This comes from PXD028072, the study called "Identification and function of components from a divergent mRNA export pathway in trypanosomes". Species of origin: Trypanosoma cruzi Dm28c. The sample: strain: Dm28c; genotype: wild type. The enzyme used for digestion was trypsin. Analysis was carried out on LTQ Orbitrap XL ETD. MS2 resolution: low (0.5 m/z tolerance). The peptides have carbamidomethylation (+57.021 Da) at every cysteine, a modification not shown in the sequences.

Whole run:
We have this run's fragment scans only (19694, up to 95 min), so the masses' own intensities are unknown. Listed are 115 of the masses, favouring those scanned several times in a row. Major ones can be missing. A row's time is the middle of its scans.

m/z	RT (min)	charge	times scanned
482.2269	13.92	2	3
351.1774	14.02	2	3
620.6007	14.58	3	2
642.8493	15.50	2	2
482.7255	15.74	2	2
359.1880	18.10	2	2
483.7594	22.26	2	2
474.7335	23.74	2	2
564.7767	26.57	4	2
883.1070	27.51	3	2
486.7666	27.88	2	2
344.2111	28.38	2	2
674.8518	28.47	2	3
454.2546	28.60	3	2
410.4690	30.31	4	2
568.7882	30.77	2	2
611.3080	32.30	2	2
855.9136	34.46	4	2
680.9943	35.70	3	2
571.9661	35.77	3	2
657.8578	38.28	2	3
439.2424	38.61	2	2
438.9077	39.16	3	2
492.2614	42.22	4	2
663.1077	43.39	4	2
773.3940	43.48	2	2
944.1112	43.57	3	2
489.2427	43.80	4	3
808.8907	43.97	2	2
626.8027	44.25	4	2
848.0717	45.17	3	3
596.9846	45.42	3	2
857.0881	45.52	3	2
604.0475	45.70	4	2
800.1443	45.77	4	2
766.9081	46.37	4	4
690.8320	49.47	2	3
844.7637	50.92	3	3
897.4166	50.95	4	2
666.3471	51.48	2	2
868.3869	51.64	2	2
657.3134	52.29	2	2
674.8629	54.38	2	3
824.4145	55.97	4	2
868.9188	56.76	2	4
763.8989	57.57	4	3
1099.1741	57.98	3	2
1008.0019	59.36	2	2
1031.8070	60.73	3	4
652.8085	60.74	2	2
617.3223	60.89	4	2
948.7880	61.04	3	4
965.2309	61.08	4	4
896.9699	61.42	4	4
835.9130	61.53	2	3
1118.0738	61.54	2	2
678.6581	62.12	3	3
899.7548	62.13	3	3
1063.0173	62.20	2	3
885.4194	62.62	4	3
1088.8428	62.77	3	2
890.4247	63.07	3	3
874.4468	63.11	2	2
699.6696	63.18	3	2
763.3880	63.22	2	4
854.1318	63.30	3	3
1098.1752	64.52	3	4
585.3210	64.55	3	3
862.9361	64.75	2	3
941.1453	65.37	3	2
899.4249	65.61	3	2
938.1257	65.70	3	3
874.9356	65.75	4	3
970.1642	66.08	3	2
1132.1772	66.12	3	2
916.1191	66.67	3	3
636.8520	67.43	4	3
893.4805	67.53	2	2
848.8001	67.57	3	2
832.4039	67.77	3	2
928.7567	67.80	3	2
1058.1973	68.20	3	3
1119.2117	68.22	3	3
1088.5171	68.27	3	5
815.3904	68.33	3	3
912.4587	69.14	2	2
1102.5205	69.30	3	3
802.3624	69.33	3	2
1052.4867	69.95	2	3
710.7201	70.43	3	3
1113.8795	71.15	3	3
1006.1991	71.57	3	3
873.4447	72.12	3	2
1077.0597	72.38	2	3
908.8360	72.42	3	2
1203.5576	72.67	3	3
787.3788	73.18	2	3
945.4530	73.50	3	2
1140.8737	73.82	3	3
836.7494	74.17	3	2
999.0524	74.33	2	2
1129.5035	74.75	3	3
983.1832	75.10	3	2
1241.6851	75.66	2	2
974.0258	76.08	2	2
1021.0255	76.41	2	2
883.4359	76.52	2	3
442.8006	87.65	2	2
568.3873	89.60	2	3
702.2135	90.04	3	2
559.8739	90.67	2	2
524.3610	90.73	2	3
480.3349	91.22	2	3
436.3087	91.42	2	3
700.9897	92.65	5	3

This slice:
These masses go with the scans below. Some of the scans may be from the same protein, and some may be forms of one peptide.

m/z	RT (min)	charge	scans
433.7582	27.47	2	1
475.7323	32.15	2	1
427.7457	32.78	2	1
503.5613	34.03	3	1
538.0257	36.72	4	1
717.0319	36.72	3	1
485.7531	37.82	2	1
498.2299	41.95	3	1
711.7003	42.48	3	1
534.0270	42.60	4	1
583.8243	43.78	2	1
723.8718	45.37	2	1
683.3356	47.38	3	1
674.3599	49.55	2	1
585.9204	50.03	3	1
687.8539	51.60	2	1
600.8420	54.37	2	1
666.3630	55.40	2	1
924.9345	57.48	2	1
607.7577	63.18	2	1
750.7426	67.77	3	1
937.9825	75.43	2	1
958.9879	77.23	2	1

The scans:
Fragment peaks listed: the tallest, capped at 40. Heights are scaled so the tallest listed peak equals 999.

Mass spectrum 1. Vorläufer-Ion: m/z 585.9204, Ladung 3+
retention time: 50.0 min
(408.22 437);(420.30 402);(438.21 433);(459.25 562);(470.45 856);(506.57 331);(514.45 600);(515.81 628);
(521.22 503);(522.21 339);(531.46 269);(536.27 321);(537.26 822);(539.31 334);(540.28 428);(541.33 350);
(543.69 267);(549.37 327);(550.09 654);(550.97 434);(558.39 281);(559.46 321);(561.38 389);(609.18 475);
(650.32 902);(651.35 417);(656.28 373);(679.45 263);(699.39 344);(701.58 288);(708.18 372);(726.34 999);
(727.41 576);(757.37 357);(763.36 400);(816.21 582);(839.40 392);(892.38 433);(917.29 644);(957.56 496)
Suggested sequence: HSWESVLTCCDSFK
How sure: 90%
Protein: Glycerate kinase (TCDM_06036, V5AXK4)
What each peak is:
(408.22 437) ?;(420.30 402) b(7)²⁺;(438.21 433) ?;(459.25 562) y(7)²⁺;(470.45 856) ?;(506.57 331) ?;(514.45 600) ?;(515.81 628) y(8)²⁺;
(521.22 503) ?;(522.21 339) ?;(531.46 269) ?;(536.27 321) ?;(537.26 822) ?;(539.31 334) ?;(540.28 428) b(4);(541.33 350) ?;
(543.69 267) ?;(549.37 327) ?;(550.09 654) ?;(550.97 434) ?;(558.39 281) ?;(559.46 321) ?;(561.38 389) ?;(609.18 475) ?;
(650.32 902) ?;(651.35 417) ?;(656.28 373) y(5);(679.45 263) b(11)-H2O²⁺;(699.39 344) ?;(701.58 288) ?;(708.18 372) ?;(726.34 999) b(6);
(727.41 576) b(6) iso1;(757.37 357) ?;(763.36 400) ?;(816.21 582) y(6);(839.40 392) b(7);(892.38 433) ?;(917.29 644) y(7);(957.56 496) ?

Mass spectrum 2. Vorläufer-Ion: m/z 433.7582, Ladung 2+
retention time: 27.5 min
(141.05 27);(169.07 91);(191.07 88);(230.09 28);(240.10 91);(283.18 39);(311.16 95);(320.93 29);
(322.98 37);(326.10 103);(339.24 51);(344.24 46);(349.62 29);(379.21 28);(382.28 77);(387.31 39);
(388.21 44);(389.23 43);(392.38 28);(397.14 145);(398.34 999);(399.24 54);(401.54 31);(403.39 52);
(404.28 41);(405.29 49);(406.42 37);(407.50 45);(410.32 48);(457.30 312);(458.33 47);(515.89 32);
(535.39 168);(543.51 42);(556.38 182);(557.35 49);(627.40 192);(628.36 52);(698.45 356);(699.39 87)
Suggested sequence: APAAVPAAAK
How sure: 99%
Protein: Glycerate kinase (TCDM_06036, V5AXK4)
What each peak is:
(141.05 27) a(2);(169.07 91) b(2);(191.07 88) ?;(230.09 28) ?;(240.10 91) b(3);(283.18 39) a(4);(311.16 95) b(4);(320.93 29) ?;
(322.98 37) ?;(326.10 103) ?;(339.24 51) ?;(344.24 46) ?;(349.62 29) ?;(379.21 28) ?;(382.28 77) a(5);(387.31 39) ?;
(388.21 44) ?;(389.23 43) ?;(392.38 28) ?;(397.14 145) ?;(398.34 999) y(9)²⁺;(399.24 54) ?;(401.54 31) ?;(403.39 52) ?;
(404.28 41) ?;(405.29 49) ?;(406.42 37) ?;(407.50 45) ?;(410.32 48) b(5);(457.30 312) y(5);(458.33 47) y(5) iso1;(515.89 32) ?;
(535.39 168) ?;(543.51 42) ?;(556.38 182) y(6);(557.35 49) y(6) iso1;(627.40 192) y(7);(628.36 52) y(7) iso1;(698.45 356) y(8);(699.39 87) y(8) iso1

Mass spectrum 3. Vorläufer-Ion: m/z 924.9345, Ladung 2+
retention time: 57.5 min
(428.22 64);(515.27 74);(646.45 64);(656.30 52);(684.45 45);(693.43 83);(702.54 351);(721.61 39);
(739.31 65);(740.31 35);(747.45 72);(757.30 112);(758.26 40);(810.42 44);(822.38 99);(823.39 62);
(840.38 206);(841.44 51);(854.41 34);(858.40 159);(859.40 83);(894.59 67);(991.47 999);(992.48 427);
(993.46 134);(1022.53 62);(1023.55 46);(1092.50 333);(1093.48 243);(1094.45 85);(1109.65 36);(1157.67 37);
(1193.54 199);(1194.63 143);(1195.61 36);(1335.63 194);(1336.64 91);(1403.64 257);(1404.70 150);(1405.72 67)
Suggested sequence: DGGSEPLTTPFTGGDLER
How sure: 90%
Protein: Glycerate kinase (TCDM_06036, V5AXK4)
What each peak is:
(428.22 64) b(5)-H2O;(515.27 74) ?;(646.45 64) y(6);(656.30 52) b(7);(684.45 45) ?;(693.43 83) y(13)-H2O²⁺;(702.54 351) y(13)²⁺;(721.61 39) ?;
(739.31 65) b(8)-H2O;(740.31 35) ?;(747.45 72) y(7);(757.30 112) b(8);(758.26 40) b(8) iso1;(810.42 44) y(15)²⁺;(822.38 99) ?;(823.39 62) ?;
(840.38 206) b(9)-H2O;(841.44 51) b(9)-H2O iso1;(854.41 34) ?;(858.40 159) b(9);(859.40 83) b(9) iso1;(894.59 67) y(8);(991.47 999) y(9);(992.48 427) y(9) iso1;
(993.46 134) ?;(1022.53 62) ?;(1023.55 46) ?;(1092.50 333) y(10);(1093.48 243) y(10) iso1;(1094.45 85) ?;(1109.65 36) ?;(1157.67 37) ?;
(1193.54 199) y(11);(1194.63 143) y(11) iso1;(1195.61 36) ?;(1335.63 194) ?;(1336.64 91) ?;(1403.64 257) y(13);(1404.70 150) y(13) iso1;(1405.72 67) ?

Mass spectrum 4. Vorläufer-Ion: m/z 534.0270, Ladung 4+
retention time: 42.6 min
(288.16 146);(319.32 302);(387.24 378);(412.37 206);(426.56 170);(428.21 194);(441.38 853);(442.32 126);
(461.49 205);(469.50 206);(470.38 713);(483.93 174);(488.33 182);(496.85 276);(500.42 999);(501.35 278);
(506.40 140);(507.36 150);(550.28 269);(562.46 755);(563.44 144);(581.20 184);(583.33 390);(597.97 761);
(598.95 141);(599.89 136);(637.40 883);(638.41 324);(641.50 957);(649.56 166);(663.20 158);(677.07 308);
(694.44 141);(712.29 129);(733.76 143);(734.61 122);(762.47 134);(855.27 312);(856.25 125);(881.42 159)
Suggested sequence: LEHGMVNASAAIVQSNLHGGK
How sure: 90%
Protein: Glycerate kinase (TCDM_06036, V5AXK4)
What each peak is:
(288.16 146) ?;(319.32 302) ?;(387.24 378) ?;(412.37 206) ?;(426.56 170) ?;(428.21 194) y(13)³⁺;(441.38 853) ?;(442.32 126) ?;
(461.49 205) ?;(469.50 206) ?;(470.38 713) b(9)²⁺ or y(9)²⁺;(483.93 174) ?;(488.33 182) ?;(496.85 276) b(10)-H2O²⁺;(500.42 999) ?;(501.35 278) ?;
(506.40 140) ?;(507.36 150) ?;(550.28 269) b(5)-H2O;(562.46 755) y(11)²⁺;(563.44 144) ?;(581.20 184) ?;(583.33 390) ?;(597.97 761) y(12)²⁺ or b(12)²⁺;
(598.95 141) ?;(599.89 136) ?;(637.40 883) ?;(638.41 324) ?;(641.50 957) y(13)²⁺;(649.56 166) ?;(663.20 158) b(20)³⁺;(677.07 308) y(14)²⁺;
(694.44 141) y(7)-H2O;(712.29 129) y(7);(733.76 143) y(15)²⁺;(734.61 122) ?;(762.47 134) ?;(855.27 312) ?;(856.25 125) ?;(881.42 159) ?

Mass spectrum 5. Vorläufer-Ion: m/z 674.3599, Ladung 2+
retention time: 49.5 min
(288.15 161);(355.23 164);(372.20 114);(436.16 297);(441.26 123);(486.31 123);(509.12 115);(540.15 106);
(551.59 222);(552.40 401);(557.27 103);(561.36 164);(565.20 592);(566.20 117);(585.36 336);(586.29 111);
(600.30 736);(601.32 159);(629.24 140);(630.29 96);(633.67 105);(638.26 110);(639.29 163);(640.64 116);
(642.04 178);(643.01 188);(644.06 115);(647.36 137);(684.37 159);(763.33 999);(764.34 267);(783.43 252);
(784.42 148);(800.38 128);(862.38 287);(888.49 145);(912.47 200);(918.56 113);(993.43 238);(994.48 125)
Suggested sequence: LLQMVVVENM[+15.9949]R
How sure: 99%
Protein: Glycerate kinase (TCDM_06036, V5AXK4)
What each peak is:
(288.15 161) ?;(355.23 164) b(3);(372.20 114) ?;(436.16 297) y(3);(441.26 123) ?;(486.31 123) b(4);(509.12 115) ?;(540.15 106) ?;
(551.59 222) ?;(552.40 401) y(9)-H2O²⁺;(557.27 103) a(5);(561.36 164) y(9)²⁺;(565.20 592) y(4);(566.20 117) y(4) iso1;(585.36 336) b(5);(586.29 111) b(5) iso1;
(600.30 736) ?;(601.32 159) ?;(629.24 140) ?;(630.29 96) ?;(633.67 105) ?;(638.26 110) ?;(639.29 163) ?;(640.64 116) ?;
(642.04 178) ?;(643.01 188) ?;(644.06 115) ?;(647.36 137) ?;(684.37 159) b(6);(763.33 999) y(6);(764.34 267) y(6) iso1;(783.43 252) b(7);
(784.42 148) b(7) iso1;(800.38 128) ?;(862.38 287) y(7);(888.49 145) ?;(912.47 200) b(8);(918.56 113) ?;(993.43 238) y(8);(994.48 125) y(8) iso1

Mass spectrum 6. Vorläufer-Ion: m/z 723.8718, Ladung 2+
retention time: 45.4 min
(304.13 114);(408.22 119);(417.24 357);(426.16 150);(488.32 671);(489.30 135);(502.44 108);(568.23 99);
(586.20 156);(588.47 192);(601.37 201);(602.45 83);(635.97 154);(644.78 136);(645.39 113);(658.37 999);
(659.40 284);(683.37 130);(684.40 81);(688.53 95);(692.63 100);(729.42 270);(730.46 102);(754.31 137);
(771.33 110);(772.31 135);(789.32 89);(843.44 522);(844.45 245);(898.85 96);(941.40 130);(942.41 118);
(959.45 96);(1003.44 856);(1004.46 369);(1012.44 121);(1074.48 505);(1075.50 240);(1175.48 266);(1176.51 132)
Suggested sequence: GTLTACNAGLALER
How sure: 99%
Protein: Glycerate kinase (TCDM_06036, V5AXK4)
What each peak is:
(304.13 114) y(2);(408.22 119) ?;(417.24 357) y(3);(426.16 150) b(5)-H2O;(488.32 671) y(4);(489.30 135) y(4) iso1;(502.44 108) y(9)²⁺;(568.23 99) ?;
(586.20 156) b(6)-H2O;(588.47 192) y(11)²⁺;(601.37 201) y(5);(602.45 83) y(5) iso1;(635.97 154) y(12)-H2O²⁺;(644.78 136) y(12)²⁺;(645.39 113) ?;(658.37 999) y(6);
(659.40 284) y(6) iso1;(683.37 130) ?;(684.40 81) ?;(688.53 95) ?;(692.63 100) ?;(729.42 270) y(7);(730.46 102) y(7) iso1;(754.31 137) ?;
(771.33 110) b(8)-H2O;(772.31 135) b(8)-NH3;(789.32 89) b(8);(843.44 522) y(8);(844.45 245) y(8) iso1;(898.85 96) ?;(941.40 130) b(10)-H2O;(942.41 118) ?;
(959.45 96) b(10);(1003.44 856) y(9);(1004.46 369) y(9) iso1;(1012.44 121) b(11)-H2O;(1074.48 505) y(10);(1075.50 240) y(10) iso1;(1175.48 266) y(11);(1176.51 132) y(11) iso1

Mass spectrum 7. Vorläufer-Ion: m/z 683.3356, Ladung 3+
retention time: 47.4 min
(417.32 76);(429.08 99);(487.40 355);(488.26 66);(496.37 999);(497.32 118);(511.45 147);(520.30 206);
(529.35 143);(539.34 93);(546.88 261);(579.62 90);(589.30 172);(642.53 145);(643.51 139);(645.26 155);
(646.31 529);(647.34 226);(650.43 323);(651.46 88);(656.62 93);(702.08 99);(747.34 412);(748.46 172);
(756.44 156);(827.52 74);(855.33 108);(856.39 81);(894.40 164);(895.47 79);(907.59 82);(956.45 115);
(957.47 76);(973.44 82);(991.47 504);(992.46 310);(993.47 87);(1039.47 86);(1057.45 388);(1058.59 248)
Against scan 3, the neutral mass is about 199.13 Da heavier. Shared peaks include that scan's y(6), y(7), y(8) and y(9). Moved by the same mass: scan 3's b(7) to 855.33 (b(9) here), b(8) to 956.45 (b(10) here), b(9) to 1057.45 (b(11) here).
Suggested sequence: AKDGGSEPLTTPFTGGDLER
How sure: 99%
Protein: Glycerate kinase (TCDM_06036, V5AXK4)
What each peak is:
(417.32 76) y(3);(429.08 99) b(5);(487.40 355) ?;(488.26 66) ?;(496.37 999) y(9)²⁺;(497.32 118) ?;(511.45 147) ?;(520.30 206) b(11)-H2O²⁺;
(529.35 143) b(11)²⁺;(539.34 93) ?;(546.88 261) y(10)²⁺;(579.62 90) ?;(589.30 172) y(5);(642.53 145) b(13)-H2O²⁺;(643.51 139) ?;(645.26 155) b(7);
(646.31 529) y(6);(647.34 226) y(6) iso1;(650.43 323) ?;(651.46 88) ?;(656.62 93) ?;(702.08 99) b(14)²⁺;(747.34 412) y(7);(748.46 172) y(7) iso1;
(756.44 156) ?;(827.52 74) a(9);(855.33 108) b(9);(856.39 81) ?;(894.40 164) y(8);(895.47 79) y(8) iso1;(907.59 82) ?;(956.45 115) b(10);
(957.47 76) b(10) iso1;(973.44 82) y(9)-H2O;(991.47 504) y(9);(992.46 310) y(9) iso1;(993.47 87) ?;(1039.47 86) b(11)-H2O;(1057.45 388) b(11);(1058.59 248) b(11) iso1

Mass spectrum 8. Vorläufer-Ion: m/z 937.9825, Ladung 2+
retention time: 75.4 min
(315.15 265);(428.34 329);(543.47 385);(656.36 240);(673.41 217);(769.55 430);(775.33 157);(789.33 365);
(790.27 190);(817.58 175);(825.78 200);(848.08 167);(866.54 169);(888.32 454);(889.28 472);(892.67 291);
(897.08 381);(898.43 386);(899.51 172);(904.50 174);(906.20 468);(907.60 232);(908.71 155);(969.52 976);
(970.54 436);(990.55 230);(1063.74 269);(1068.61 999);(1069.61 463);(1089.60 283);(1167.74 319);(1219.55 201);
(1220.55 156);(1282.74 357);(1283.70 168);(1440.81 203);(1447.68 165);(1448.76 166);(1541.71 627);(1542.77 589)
Suggested sequence: WM[+15.9949]TGTDVVAELLDLPAK
How sure: 99%
Protein: Glycerate kinase (TCDM_06036, V5AXK4)
What each peak is:
(315.15 265) y(3);(428.34 329) y(4);(543.47 385) y(5);(656.36 240) y(6);(673.41 217) ?;(769.55 430) y(7);(775.33 157) ?;(789.33 365) b(7)-H2O;
(790.27 190) b(7)-H2O iso1;(817.58 175) ?;(825.78 200) ?;(848.08 167) ?;(866.54 169) ?;(888.32 454) b(8)-H2O;(889.28 472) ?;(892.67 291) ?;
(897.08 381) ?;(898.43 386) y(8);(899.51 172) y(8) iso1;(904.50 174) ?;(906.20 468) b(8);(907.60 232) ?;(908.71 155) ?;(969.52 976) y(9);
(970.54 436) y(9) iso1;(990.55 230) ?;(1063.74 269) ?;(1068.61 999) y(10);(1069.61 463) y(10) iso1;(1089.60 283) ?;(1167.74 319) y(11);(1219.55 201) b(11);
(1220.55 156) b(11) iso1;(1282.74 357) y(12);(1283.70 168) y(12) iso1;(1440.81 203) y(14);(1447.68 165) b(13);(1448.76 166) b(13) iso1;(1541.71 627) y(15);(1542.77 589) y(15) iso1

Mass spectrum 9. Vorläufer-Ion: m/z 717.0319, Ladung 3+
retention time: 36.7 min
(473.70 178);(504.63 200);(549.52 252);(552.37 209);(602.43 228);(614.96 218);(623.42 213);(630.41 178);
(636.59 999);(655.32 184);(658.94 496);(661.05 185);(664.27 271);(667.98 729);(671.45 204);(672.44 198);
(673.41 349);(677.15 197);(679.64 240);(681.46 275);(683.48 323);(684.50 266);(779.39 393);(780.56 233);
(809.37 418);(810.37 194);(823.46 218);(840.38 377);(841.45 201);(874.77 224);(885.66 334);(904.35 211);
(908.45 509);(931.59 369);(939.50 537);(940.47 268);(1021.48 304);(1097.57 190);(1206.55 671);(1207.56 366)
Suggested sequence: LEHGM[+15.9949]VNASAAIVQSNLHGGK
How sure: 90%
Protein: Glycerate kinase (TCDM_06036, V5AXK4)
What each peak is:
(473.70 178) ?;(504.63 200) ?;(549.52 252) b(11)²⁺;(552.37 209) ?;(602.43 228) ?;(614.96 218) ?;(623.42 213) ?;(630.41 178) b(18)³⁺ or y(19)-H2O³⁺;
(636.59 999) y(19)³⁺;(655.32 184) b(13)²⁺ or a(6);(658.94 496) ?;(661.05 185) ?;(664.27 271) ?;(667.98 729) ?;(671.45 204) ?;(672.44 198) ?;
(673.41 349) ?;(677.15 197) y(14)²⁺;(679.64 240) y(20)³⁺;(681.46 275) ?;(683.48 323) b(6);(684.50 266) ?;(779.39 393) b(7)-H2O;(780.56 233) b(7)-H2O iso1;
(809.37 418) ?;(810.37 194) ?;(823.46 218) y(8)-NH3;(840.38 377) y(8);(841.45 201) y(8) iso1;(874.77 224) ?;(885.66 334) y(18)²⁺;(904.35 211) ?;
(908.45 509) ?;(931.59 369) ?;(939.50 537) y(9);(940.47 268) y(9) iso1;(1021.48 304) ?;(1097.57 190) b(11);(1206.55 671) ?;(1207.56 366) ?

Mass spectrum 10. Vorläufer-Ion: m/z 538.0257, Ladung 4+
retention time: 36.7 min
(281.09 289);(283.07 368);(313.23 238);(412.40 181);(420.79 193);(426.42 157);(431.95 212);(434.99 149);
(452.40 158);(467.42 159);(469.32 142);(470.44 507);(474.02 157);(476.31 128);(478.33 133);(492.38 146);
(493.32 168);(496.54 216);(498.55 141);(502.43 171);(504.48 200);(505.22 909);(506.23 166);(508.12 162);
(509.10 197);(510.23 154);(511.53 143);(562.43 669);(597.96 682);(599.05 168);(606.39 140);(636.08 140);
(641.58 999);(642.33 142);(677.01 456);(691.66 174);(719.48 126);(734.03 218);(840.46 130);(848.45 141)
Against scan 4, this peptide measures about 15.99 Da heavier. Shared peaks include scan 4's y(11)²⁺, y(13)²⁺, y(14)²⁺ and y(15)²⁺.
Suggested sequence: LEHGM[+15.9949]VNASAAIVQSNLHGGK
How sure: 99%
Protein: Glycerate kinase (TCDM_06036, V5AXK4)
What each peak is:
(281.09 289) ?;(283.07 368) ?;(313.23 238) y(6)²⁺;(412.40 181) ?;(420.79 193) y(8)²⁺;(426.42 157) ?;(431.95 212) ?;(434.99 149) b(8)²⁺;
(452.40 158) ?;(467.42 159) ?;(469.32 142) ?;(470.44 507) y(9)²⁺;(474.02 157) ?;(476.31 128) ?;(478.33 133) b(9)²⁺;(492.38 146) ?;
(493.32 168) y(5)-H2O;(496.54 216) ?;(498.55 141) ?;(502.43 171) ?;(504.48 200) ?;(505.22 909) ?;(506.23 166) ?;(508.12 162) ?;
(509.10 197) ?;(510.23 154) ?;(511.53 143) ?;(562.43 669) y(11)²⁺;(597.96 682) y(12)²⁺;(599.05 168) ?;(606.39 140) ?;(636.08 140) ?;
(641.58 999) y(13)²⁺;(642.33 142) ?;(677.01 456) y(14)²⁺;(691.66 174) ?;(719.48 126) b(14)²⁺;(734.03 218) y(15)²⁺;(840.46 130) y(8);(848.45 141) ?

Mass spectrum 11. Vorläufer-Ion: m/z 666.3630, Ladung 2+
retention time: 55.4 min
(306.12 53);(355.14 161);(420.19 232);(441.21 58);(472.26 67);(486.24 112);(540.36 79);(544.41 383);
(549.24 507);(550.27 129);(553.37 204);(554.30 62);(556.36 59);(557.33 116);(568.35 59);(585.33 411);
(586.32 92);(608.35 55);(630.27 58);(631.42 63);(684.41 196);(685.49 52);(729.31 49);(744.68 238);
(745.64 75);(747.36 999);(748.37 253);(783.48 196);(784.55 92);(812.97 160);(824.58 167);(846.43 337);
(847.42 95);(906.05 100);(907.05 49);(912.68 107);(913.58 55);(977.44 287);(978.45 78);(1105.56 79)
Compared with scan 5, the neutral mass is about 15.99 Da lighter. Recurring here: scan 5's b(3), b(4), b(5), b(6) and b(7). Shifted by that mass: scan 5's y(3) to 420.19, y(4) to 549.24, y(6) to 747.36, y(7) to 846.43, y(8) to 977.44.
Suggested sequence: LLQMVVVENMR
How sure: 99%
Protein: Glycerate kinase (TCDM_06036, V5AXK4)
What each peak is:
(306.12 53) y(2);(355.14 161) b(3);(420.19 232) y(3);(441.21 58) ?;(472.26 67) ?;(486.24 112) b(4);(540.36 79) ?;(544.41 383) y(9)-H2O²⁺;
(549.24 507) y(4);(550.27 129) y(4) iso1;(553.37 204) y(9)²⁺;(554.30 62) ?;(556.36 59) ?;(557.33 116) a(5);(568.35 59) b(5)-NH3;(585.33 411) b(5);
(586.32 92) b(5) iso1;(608.35 55) ?;(630.27 58) y(5)-H2O;(631.42 63) y(5)-NH3;(684.41 196) b(6);(685.49 52) b(6) iso1;(729.31 49) y(6)-H2O;(744.68 238) ?;
(745.64 75) ?;(747.36 999) y(6);(748.37 253) y(6) iso1;(783.48 196) b(7);(784.55 92) b(7) iso1;(812.97 160) ?;(824.58 167) ?;(846.43 337) y(7);
(847.42 95) y(7) iso1;(906.05 100) ?;(907.05 49) ?;(912.68 107) ?;(913.58 55) ?;(977.44 287) y(8);(978.45 78) y(8) iso1;(1105.56 79) y(9)

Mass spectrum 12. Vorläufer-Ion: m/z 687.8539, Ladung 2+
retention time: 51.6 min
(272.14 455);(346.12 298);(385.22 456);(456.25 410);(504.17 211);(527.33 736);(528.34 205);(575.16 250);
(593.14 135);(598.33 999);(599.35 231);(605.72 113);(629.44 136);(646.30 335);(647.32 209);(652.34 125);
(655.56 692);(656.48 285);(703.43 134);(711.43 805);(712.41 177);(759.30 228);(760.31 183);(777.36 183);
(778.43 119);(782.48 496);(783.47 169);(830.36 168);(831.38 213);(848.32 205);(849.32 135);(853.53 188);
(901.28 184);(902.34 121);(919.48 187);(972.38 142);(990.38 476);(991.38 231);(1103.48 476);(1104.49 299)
Suggested sequence: EYNDAALAAAIPR
How sure: 99%
Protein: Glycerate kinase (TCDM_06036, V5AXK4)
What each peak is:
(272.14 455) y(2);(346.12 298) ?;(385.22 456) y(3);(456.25 410) y(4);(504.17 211) b(4)-H2O;(527.33 736) y(5);(528.34 205) y(5) iso1;(575.16 250) b(5)-H2O;
(593.14 135) b(5);(598.33 999) y(6);(599.35 231) y(6) iso1;(605.72 113) ?;(629.44 136) ?;(646.30 335) b(6)-H2O;(647.32 209) ?;(652.34 125) ?;
(655.56 692) ?;(656.48 285) ?;(703.43 134) ?;(711.43 805) y(7);(712.41 177) y(7) iso1;(759.30 228) b(7)-H2O;(760.31 183) ?;(777.36 183) b(7);
(778.43 119) b(7) iso1;(782.48 496) y(8);(783.47 169) y(8) iso1;(830.36 168) b(8)-H2O;(831.38 213) b(8)-NH3;(848.32 205) b(8);(849.32 135) b(8) iso1;(853.53 188) y(9);
(901.28 184) b(9)-H2O;(902.34 121) ?;(919.48 187) b(9);(972.38 142) b(10)-H2O;(990.38 476) b(10);(991.38 231) b(10) iso1;(1103.48 476) b(11);(1104.49 299) b(11) iso1

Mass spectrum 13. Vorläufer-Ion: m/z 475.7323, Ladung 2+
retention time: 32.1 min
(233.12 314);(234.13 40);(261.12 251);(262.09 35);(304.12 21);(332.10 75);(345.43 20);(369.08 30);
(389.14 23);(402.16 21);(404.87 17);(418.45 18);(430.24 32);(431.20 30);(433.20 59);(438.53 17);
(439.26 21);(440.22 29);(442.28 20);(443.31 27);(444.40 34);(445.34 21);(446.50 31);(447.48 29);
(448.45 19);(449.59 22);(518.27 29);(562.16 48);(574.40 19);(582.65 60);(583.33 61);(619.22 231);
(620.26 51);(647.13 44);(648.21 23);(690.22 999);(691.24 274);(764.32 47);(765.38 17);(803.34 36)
Suggested sequence: FLAGEEER
How sure: 99%
Protein: Glycerate kinase (TCDM_06036, V5AXK4)
What each peak is:
(233.12 314) a(2);(234.13 40) ?;(261.12 251) b(2);(262.09 35) ?;(304.12 21) ?;(332.10 75) b(3);(345.43 20) ?;(369.08 30) ?;
(389.14 23) b(4);(402.16 21) y(7)²⁺;(404.87 17) ?;(418.45 18) ?;(430.24 32) ?;(431.20 30) ?;(433.20 59) y(3);(438.53 17) ?;
(439.26 21) ?;(440.22 29) ?;(442.28 20) ?;(443.31 27) ?;(444.40 34) ?;(445.34 21) ?;(446.50 31) ?;(447.48 29) ?;
(448.45 19) ?;(449.59 22) ?;(518.27 29) b(5);(562.16 48) y(4);(574.40 19) ?;(582.65 60) ?;(583.33 61) ?;(619.22 231) y(5);
(620.26 51) y(5) iso1;(647.13 44) b(6);(648.21 23) b(6) iso1;(690.22 999) y(6);(691.24 274) y(6) iso1;(764.32 47) ?;(765.38 17) ?;(803.34 36) y(7)

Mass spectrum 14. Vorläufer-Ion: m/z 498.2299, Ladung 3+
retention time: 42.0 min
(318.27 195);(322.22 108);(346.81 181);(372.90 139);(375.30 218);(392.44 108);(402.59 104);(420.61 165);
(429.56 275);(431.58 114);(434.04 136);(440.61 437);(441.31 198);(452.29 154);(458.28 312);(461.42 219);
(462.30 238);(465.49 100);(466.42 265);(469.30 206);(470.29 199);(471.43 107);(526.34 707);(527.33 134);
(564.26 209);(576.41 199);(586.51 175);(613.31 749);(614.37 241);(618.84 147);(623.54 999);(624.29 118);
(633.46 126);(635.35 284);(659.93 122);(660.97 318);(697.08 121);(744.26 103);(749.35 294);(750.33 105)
Suggested sequence: HTPGGGGAGGMSGFFR
How sure: 99%
Protein: Glycerate kinase (TCDM_06036, V5AXK4)
What each peak is:
(318.27 195) b(8)²⁺ or b(3)-H2O;(322.22 108) y(2);(346.81 181) b(9)²⁺;(372.90 139) y(6)²⁺;(375.30 218) b(10)²⁺ or b(4)-H2O;(392.44 108) ?;(402.59 104) ?;(420.61 165) ?;
(429.56 275) ?;(431.58 114) ?;(434.04 136) ?;(440.61 437) b(11)²⁺;(441.31 198) ?;(452.29 154) y(3)-NH3;(458.28 312) ?;(461.42 219) ?;
(462.30 238) ?;(465.49 100) y(9)²⁺;(466.42 265) ?;(469.30 206) y(3);(470.29 199) ?;(471.43 107) ?;(526.34 707) y(4);(527.33 134) y(4) iso1;
(564.26 209) b(7);(576.41 199) ?;(586.51 175) b(14)²⁺;(613.31 749) y(5);(614.37 241) y(5) iso1;(618.84 147) ?;(623.54 999) ?;(624.29 118) ?;
(633.46 126) ?;(635.35 284) b(8);(659.93 122) b(15)²⁺;(660.97 318) ?;(697.08 121) ?;(744.26 103) y(6);(749.35 294) b(10);(750.33 105) b(10) iso1

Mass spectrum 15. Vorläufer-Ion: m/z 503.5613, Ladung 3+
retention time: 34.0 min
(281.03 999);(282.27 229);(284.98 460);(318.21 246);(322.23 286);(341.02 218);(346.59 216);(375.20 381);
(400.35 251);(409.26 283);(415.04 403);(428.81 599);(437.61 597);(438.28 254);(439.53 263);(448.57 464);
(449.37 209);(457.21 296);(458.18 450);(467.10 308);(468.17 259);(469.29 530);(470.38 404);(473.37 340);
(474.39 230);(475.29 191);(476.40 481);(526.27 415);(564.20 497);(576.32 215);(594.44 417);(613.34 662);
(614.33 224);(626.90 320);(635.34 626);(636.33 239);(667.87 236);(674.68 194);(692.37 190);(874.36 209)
Against scan 14, the neutral mass is about 15.99 Da heavier. The peaks in common include that scan's b(7), b(8), b(9)²⁺, y(2), y(3), y(4) and y(5). Moved by the same mass, divided by the ion's charge: that scan's b(11)²⁺ to 448.57, b(14)²⁺ to 594.44, b(15)²⁺ to 667.87, y(9)²⁺ to 473.37.
Suggested sequence: HTPGGGGAGGM[+15.9949]SGFFR
How sure: 99%
Protein: Glycerate kinase (TCDM_06036, V5AXK4)
What each peak is:
(281.03 999) ?;(282.27 229) ?;(284.98 460) ?;(318.21 246) b(8)²⁺ or b(3)-H2O;(322.23 286) y(2);(341.02 218) ?;(346.59 216) b(9)²⁺;(375.20 381) b(10)²⁺ or b(4)-H2O;
(400.35 251) ?;(409.26 283) y(7)²⁺;(415.04 403) ?;(428.81 599) ?;(437.61 597) y(8)²⁺;(438.28 254) ?;(439.53 263) ?;(448.57 464) b(11)²⁺;
(449.37 209) ?;(457.21 296) ?;(458.18 450) ?;(467.10 308) ?;(468.17 259) ?;(469.29 530) y(3);(470.38 404) ?;(473.37 340) y(9)²⁺;
(474.39 230) ?;(475.29 191) ?;(476.40 481) ?;(526.27 415) y(4);(564.20 497) b(7);(576.32 215) ?;(594.44 417) b(14)²⁺;(613.34 662) y(5);
(614.33 224) y(5) iso1;(626.90 320) ?;(635.34 626) b(8);(636.33 239) b(8) iso1;(667.87 236) b(15)²⁺;(674.68 194) ?;(692.37 190) b(9);(874.36 209) y(8)

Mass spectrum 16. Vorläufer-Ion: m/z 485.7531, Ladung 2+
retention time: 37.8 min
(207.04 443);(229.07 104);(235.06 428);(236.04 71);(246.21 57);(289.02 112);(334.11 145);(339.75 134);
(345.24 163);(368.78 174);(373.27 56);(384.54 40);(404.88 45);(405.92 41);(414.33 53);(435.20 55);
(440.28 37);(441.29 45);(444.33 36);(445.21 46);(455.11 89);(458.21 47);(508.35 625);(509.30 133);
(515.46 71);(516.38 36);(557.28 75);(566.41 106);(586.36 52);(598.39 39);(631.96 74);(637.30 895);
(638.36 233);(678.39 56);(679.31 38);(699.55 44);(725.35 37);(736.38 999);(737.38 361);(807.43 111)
Suggested sequence: YAVEYVAR
How sure: 99%
Protein: Glycerate kinase (TCDM_06036, V5AXK4)
What each peak is:
(207.04 443) a(2);(229.07 104) y(2)-NH3;(235.06 428) b(2);(236.04 71) ?;(246.21 57) y(2);(289.02 112) ?;(334.11 145) b(3);(339.75 134) ?;
(345.24 163) y(3);(368.78 174) y(6)²⁺;(373.27 56) ?;(384.54 40) ?;(404.88 45) ?;(405.92 41) ?;(414.33 53) ?;(435.20 55) a(4);
(440.28 37) ?;(441.29 45) ?;(444.33 36) ?;(445.21 46) b(4)-H2O;(455.11 89) ?;(458.21 47) ?;(508.35 625) y(4);(509.30 133) y(4) iso1;
(515.46 71) ?;(516.38 36) ?;(557.28 75) ?;(566.41 106) ?;(586.36 52) ?;(598.39 39) ?;(631.96 74) ?;(637.30 895) y(5);
(638.36 233) y(5) iso1;(678.39 56) ?;(679.31 38) ?;(699.55 44) ?;(725.35 37) b(6);(736.38 999) y(6);(737.38 361) y(6) iso1;(807.43 111) y(7)

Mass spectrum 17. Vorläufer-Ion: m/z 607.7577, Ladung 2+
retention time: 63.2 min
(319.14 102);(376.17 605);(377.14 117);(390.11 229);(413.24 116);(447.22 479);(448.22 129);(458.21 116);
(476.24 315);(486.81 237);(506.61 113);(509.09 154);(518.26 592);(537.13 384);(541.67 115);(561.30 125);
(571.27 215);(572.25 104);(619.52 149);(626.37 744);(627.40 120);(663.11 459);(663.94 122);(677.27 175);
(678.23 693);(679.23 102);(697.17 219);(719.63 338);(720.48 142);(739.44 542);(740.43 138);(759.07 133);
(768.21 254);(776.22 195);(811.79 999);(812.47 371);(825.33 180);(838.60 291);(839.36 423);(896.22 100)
Suggested sequence: [-17.0265]-QMFFCAAGGSR
How sure: 99%
Protein: Glycerate kinase (TCDM_06036, V5AXK4)
What each peak is:
(319.14 102) y(3);(376.17 605) y(4);(377.14 117) y(4) iso1;(390.11 229) b(3);(413.24 116) y(8)²⁺;(447.22 479) y(5);(448.22 129) y(5) iso1;(458.21 116) ?;
(476.24 315) ?;(486.81 237) y(9)²⁺;(506.61 113) ?;(509.09 154) a(4);(518.26 592) y(6);(537.13 384) b(4);(541.67 115) ?;(561.30 125) ?;
(571.27 215) ?;(572.25 104) ?;(619.52 149) ?;(626.37 744) ?;(627.40 120) ?;(663.11 459) ?;(663.94 122) ?;(677.27 175) ?;
(678.23 693) y(7);(679.23 102) ?;(697.17 219) b(5);(719.63 338) ?;(720.48 142) ?;(739.44 542) ?;(740.43 138) ?;(759.07 133) ?;
(768.21 254) b(6);(776.22 195) ?;(811.79 999) ?;(812.47 371) ?;(825.33 180) y(8);(838.60 291) ?;(839.36 423) b(7);(896.22 100) b(8)

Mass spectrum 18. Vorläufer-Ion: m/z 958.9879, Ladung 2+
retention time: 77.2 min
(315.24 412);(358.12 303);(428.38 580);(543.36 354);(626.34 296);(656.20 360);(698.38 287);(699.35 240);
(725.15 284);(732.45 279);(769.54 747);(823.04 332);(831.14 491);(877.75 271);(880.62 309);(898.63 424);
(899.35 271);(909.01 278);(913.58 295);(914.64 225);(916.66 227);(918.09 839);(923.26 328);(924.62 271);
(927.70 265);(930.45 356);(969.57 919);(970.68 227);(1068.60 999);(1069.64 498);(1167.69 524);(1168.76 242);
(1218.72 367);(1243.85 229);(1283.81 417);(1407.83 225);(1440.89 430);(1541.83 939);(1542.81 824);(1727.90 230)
Relative to scan 8, this peptide measures about 42.01 Da heavier. Shared peaks include scan 8's y(5), y(7), y(8), y(9), y(10), y(11), y(14) and y(15).
Suggested sequence: [+42.0106]-WM[+15.9949]TGTDVVAELLDLPAK
How sure: 70%
Alternatives: [+42.0106]-W[+15.9949]MTGTDVVAELLDLPAK (prob. 10%)
Too few site-determining ions to place the modification firmly.
Protein: Glycerate kinase (TCDM_06036, V5AXK4)
What each peak is under the best match:
(315.24 412) y(3);(358.12 303) b(2)-H2O;(428.38 580) y(4);(543.36 354) y(5);(626.34 296) ?;(656.20 360) ?;(698.38 287) ?;(699.35 240) ?;
(725.15 284) ?;(732.45 279) b(6)-H2O;(769.54 747) y(7);(823.04 332) ?;(831.14 491) ?;(877.75 271) ?;(880.62 309) ?;(898.63 424) y(8);
(899.35 271) ?;(909.01 278) ?;(913.58 295) ?;(914.64 225) ?;(916.66 227) ?;(918.09 839) ?;(923.26 328) ?;(924.62 271) ?;
(927.70 265) ?;(930.45 356) b(8)-H2O;(969.57 919) y(9);(970.68 227) y(9) iso1;(1068.60 999) y(10);(1069.64 498) y(10) iso1;(1167.69 524) y(11);(1168.76 242) y(11) iso1;
(1218.72 367) ?;(1243.85 229) ?;(1283.81 417) ?;(1407.83 225) ?;(1440.89 430) y(14);(1541.83 939) y(15);(1542.81 824) y(15) iso1;(1727.90 230) ?

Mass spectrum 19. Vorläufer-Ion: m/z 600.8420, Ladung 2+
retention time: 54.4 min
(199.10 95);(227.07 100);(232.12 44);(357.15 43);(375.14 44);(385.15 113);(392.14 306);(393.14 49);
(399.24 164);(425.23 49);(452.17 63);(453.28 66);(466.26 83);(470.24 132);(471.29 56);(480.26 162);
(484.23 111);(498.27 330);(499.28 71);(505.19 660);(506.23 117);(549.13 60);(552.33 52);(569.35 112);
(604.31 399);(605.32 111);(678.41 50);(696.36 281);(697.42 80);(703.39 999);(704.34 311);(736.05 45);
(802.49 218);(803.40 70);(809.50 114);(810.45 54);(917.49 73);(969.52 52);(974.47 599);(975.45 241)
Suggested sequence: LLGDVVVICGR
How sure: 99%
Protein: Glycerate kinase (TCDM_06036, V5AXK4)
What each peak is:
(199.10 95) a(2);(227.07 100) b(2);(232.12 44) y(2);(357.15 43) ?;(375.14 44) y(3)-NH3;(385.15 113) ?;(392.14 306) y(3);(393.14 49) y(3) iso1;
(399.24 164) b(4);(425.23 49) ?;(452.17 63) ?;(453.28 66) ?;(466.26 83) ?;(470.24 132) a(5);(471.29 56) ?;(480.26 162) b(5)-H2O;
(484.23 111) ?;(498.27 330) b(5);(499.28 71) b(5) iso1;(505.19 660) y(4);(506.23 117) y(4) iso1;(549.13 60) ?;(552.33 52) ?;(569.35 112) a(6);
(604.31 399) y(5);(605.32 111) y(5) iso1;(678.41 50) b(7)-H2O;(696.36 281) b(7);(697.42 80) b(7) iso1;(703.39 999) y(6);(704.34 311) y(6) iso1;(736.05 45) ?;
(802.49 218) y(7);(803.40 70) y(7) iso1;(809.50 114) b(8);(810.45 54) b(8) iso1;(917.49 73) y(8);(969.52 52) b(9);(974.47 599) y(9);(975.45 241) y(9) iso1

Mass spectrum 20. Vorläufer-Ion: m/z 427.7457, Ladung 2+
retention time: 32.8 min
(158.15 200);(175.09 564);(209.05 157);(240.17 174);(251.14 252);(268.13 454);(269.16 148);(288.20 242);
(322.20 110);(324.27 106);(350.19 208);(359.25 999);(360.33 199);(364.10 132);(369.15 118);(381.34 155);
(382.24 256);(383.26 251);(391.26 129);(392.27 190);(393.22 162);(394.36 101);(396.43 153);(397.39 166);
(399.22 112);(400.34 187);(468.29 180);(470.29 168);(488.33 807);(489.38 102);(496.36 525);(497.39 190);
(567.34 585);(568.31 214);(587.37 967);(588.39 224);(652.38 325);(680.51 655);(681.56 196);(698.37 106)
Suggested sequence: [-17.0265]-QRVEALR
How sure: 90%
Protein: Glycerate kinase (TCDM_06036, V5AXK4)
What each peak is:
(158.15 200) y(1)-NH3;(175.09 564) y(1);(209.05 157) ?;(240.17 174) a(2);(251.14 252) b(2)-NH3;(268.13 454) b(2);(269.16 148) ?;(288.20 242) y(2);
(322.20 110) ?;(324.27 106) ?;(350.19 208) b(3)-NH3;(359.25 999) y(3);(360.33 199) y(3) iso1;(364.10 132) ?;(369.15 118) ?;(381.34 155) ?;
(382.24 256) ?;(383.26 251) ?;(391.26 129) ?;(392.27 190) ?;(393.22 162) ?;(394.36 101) ?;(396.43 153) ?;(397.39 166) ?;
(399.22 112) ?;(400.34 187) ?;(468.29 180) a(4);(470.29 168) y(4)-H2O;(488.33 807) y(4);(489.38 102) y(4) iso1;(496.36 525) b(4);(497.39 190) b(4) iso1;
(567.34 585) b(5);(568.31 214) b(5) iso1;(587.37 967) y(5);(588.39 224) y(5) iso1;(652.38 325) ?;(680.51 655) b(6);(681.56 196) b(6) iso1;(698.37 106) ?

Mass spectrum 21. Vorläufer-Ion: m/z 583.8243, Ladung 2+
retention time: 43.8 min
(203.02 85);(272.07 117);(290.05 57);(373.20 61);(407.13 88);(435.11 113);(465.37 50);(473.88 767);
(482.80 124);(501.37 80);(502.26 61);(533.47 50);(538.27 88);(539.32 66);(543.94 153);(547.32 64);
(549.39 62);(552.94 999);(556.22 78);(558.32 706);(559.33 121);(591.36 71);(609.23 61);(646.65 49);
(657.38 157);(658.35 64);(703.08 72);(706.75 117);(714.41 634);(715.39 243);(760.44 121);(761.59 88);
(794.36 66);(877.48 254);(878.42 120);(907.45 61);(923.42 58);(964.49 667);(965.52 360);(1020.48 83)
Suggested sequence: TTSYGVGQIIK
How sure: 99%
Protein: Glycerate kinase (TCDM_06036, V5AXK4)
What each peak is:
(203.02 85) b(2);(272.07 117) b(3)-H2O;(290.05 57) b(3);(373.20 61) y(3);(407.13 88) ?;(435.11 113) b(4)-H2O;(465.37 50) ?;(473.88 767) y(9)-H2O²⁺;
(482.80 124) y(9)²⁺;(501.37 80) y(4);(502.26 61) ?;(533.47 50) y(10)²⁺;(538.27 88) ?;(539.32 66) ?;(543.94 153) ?;(547.32 64) ?;
(549.39 62) ?;(552.94 999) ?;(556.22 78) ?;(558.32 706) y(5);(559.33 121) y(5) iso1;(591.36 71) b(6)-H2O;(609.23 61) b(6);(646.65 49) ?;
(657.38 157) y(6);(658.35 64) y(6) iso1;(703.08 72) ?;(706.75 117) ?;(714.41 634) y(7);(715.39 243) y(7) iso1;(760.44 121) ?;(761.59 88) ?;
(794.36 66) b(8);(877.48 254) y(8);(878.42 120) y(8) iso1;(907.45 61) b(9);(923.42 58) ?;(964.49 667) y(9);(965.52 360) y(9) iso1;(1020.48 83) b(10)

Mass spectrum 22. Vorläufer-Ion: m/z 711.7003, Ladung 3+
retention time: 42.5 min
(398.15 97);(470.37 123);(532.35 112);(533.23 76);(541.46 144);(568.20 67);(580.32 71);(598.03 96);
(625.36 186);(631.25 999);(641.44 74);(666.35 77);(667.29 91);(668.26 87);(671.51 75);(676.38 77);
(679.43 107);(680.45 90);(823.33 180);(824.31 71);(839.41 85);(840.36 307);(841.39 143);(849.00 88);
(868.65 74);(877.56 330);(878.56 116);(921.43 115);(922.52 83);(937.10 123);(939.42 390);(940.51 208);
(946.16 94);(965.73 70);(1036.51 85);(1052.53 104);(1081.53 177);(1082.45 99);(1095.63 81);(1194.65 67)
Against scan 9, the neutral mass is about 15.99 Da lighter. Shared peaks include scan 9's y(8). Moved by the same mass, divided by the ion's charge: that scan's b(6) to 667.29, b(11) to 1081.53, b(11)²⁺ to 541.46, y(18)²⁺ to 877.56, y(19)³⁺ to 631.25.
Suggested sequence: LEHGMVNASAAIVQSNLHGGK
How sure: 99%
Protein: Glycerate kinase (TCDM_06036, V5AXK4)
What each peak is:
(398.15 97) y(4);(470.37 123) b(9)²⁺ or y(9)²⁺;(532.35 112) b(11)-H2O²⁺;(533.23 76) ?;(541.46 144) b(11)²⁺;(568.20 67) b(5);(580.32 71) ?;(598.03 96) y(12)²⁺ or b(12)²⁺;
(625.36 186) y(6);(631.25 999) y(19)³⁺;(641.44 74) y(13)²⁺;(666.35 77) ?;(667.29 91) b(6);(668.26 87) ?;(671.51 75) ?;(676.38 77) ?;
(679.43 107) ?;(680.45 90) ?;(823.33 180) y(8)-NH3;(824.31 71) y(8)-NH3 iso1;(839.41 85) ?;(840.36 307) y(8);(841.39 143) y(8) iso1;(849.00 88) y(17)²⁺;
(868.65 74) ?;(877.56 330) y(18)²⁺;(878.56 116) ?;(921.43 115) y(9)-H2O or b(9)-H2O;(922.52 83) ?;(937.10 123) b(18)²⁺ or y(19)-H2O²⁺;(939.42 390) y(9) or b(9);(940.51 208) ?;
(946.16 94) y(19)²⁺;(965.73 70) b(19)²⁺;(1036.51 85) ?;(1052.53 104) y(10);(1081.53 177) b(11);(1082.45 99) b(11) iso1;(1095.63 81) ?;(1194.65 67) ?

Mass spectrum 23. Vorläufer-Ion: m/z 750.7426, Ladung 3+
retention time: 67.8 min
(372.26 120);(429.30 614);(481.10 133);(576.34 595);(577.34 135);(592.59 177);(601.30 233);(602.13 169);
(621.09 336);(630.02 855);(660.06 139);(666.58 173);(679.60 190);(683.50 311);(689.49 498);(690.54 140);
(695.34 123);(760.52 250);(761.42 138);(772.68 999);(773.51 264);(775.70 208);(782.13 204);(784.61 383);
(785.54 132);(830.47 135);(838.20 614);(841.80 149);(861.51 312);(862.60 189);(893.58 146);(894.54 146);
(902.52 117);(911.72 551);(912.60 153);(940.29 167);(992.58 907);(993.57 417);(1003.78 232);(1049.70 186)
Suggested sequence: LIGDVANPLVGPDGATAIFGPQK
How sure: 99%
Protein: Glycerate kinase (TCDM_06036, V5AXK4)
What each peak is:
(372.26 120) y(3);(429.30 614) y(4);(481.10 133) ?;(576.34 595) y(5);(577.34 135) y(5) iso1;(592.59 177) ?;(601.30 233) y(12)²⁺;(602.13 169) ?;
(621.09 336) ?;(630.02 855) y(13)²⁺;(660.06 139) b(14)²⁺;(666.58 173) ?;(679.60 190) y(14)²⁺;(683.50 311) b(7);(689.49 498) y(6);(690.54 140) y(6) iso1;
(695.34 123) b(15)²⁺;(760.52 250) y(7);(761.42 138) y(7) iso1;(772.68 999) b(17)-H2O²⁺;(773.51 264) ?;(775.70 208) ?;(782.13 204) ?;(784.61 383) y(16)²⁺;
(785.54 132) ?;(830.47 135) ?;(838.20 614) b(18)²⁺;(841.80 149) y(17)²⁺;(861.51 312) y(8);(862.60 189) y(8) iso1;(893.58 146) b(9);(894.54 146) ?;
(902.52 117) b(19)-H2O²⁺;(911.72 551) b(19)²⁺;(912.60 153) ?;(940.29 167) b(20)²⁺;(992.58 907) b(10);(993.57 417) b(10) iso1;(1003.78 232) ?;(1049.70 186) b(11)

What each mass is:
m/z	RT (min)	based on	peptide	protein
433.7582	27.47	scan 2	APAAVPAAAK	Glycerate kinase (V5AXK4)
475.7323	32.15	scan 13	FLAGEEER	Glycerate kinase (V5AXK4)
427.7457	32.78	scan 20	[-17.0265]-QRVEALR	Glycerate kinase (V5AXK4)
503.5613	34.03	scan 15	HTPGGGGAGGM[+15.9949]SGFFR	Glycerate kinase (V5AXK4)
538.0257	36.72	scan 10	LEHGM[+15.9949]VNASAAIVQSNLHGGK	Glycerate kinase (V5AXK4)
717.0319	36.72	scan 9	LEHGM[+15.9949]VNASAAIVQSNLHGGK	Glycerate kinase (V5AXK4)
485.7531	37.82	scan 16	YAVEYVAR	Glycerate kinase (V5AXK4)
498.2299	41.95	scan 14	HTPGGGGAGGMSGFFR	Glycerate kinase (V5AXK4)
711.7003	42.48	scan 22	LEHGMVNASAAIVQSNLHGGK	Glycerate kinase (V5AXK4)
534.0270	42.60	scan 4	LEHGMVNASAAIVQSNLHGGK	Glycerate kinase (V5AXK4)
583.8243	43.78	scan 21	TTSYGVGQIIK	Glycerate kinase (V5AXK4)
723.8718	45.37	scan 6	GTLTACNAGLALER	Glycerate kinase (V5AXK4)
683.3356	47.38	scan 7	AKDGGSEPLTTPFTGGDLER	Glycerate kinase (V5AXK4)
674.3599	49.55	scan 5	LLQMVVVENM[+15.9949]R	Glycerate kinase (V5AXK4)
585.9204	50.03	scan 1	HSWESVLTCCDSFK	Glycerate kinase (V5AXK4)
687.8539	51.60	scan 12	EYNDAALAAAIPR	Glycerate kinase (V5AXK4)
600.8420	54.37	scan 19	LLGDVVVICGR	Glycerate kinase (V5AXK4)
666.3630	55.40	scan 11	LLQMVVVENMR	Glycerate kinase (V5AXK4)
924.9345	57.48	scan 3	DGGSEPLTTPFTGGDLER	Glycerate kinase (V5AXK4)
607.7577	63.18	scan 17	[-17.0265]-QMFFCAAGGSR	Glycerate kinase (V5AXK4)
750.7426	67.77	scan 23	LIGDVANPLVGPDGATAIFGPQK	Glycerate kinase (V5AXK4)
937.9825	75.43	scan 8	WM[+15.9949]TGTDVVAELLDLPAK	Glycerate kinase (V5AXK4)
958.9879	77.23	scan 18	[+42.0106]-WM[+15.9949]TGTDVVAELLDLPAK (site uncertain)	Glycerate kinase (V5AXK4)

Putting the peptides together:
- Scans 1, 2, 3, 4, 5, 6, 7, 8, 9, 10, 11, 12, 13, 14, 15, 16, 17, 18, 19, 20, 21, 22 and 23: 17 peptides of Glycerate kinase (TCDM_06036, V5AXK4). These scans cover residues 8-35, 153-171, 215-234, 246-256, 266-288, 305-325, 333-355, 362-378, 406-416, 424-434, 456-468, 499-506 and 511-520 of its 525 residues.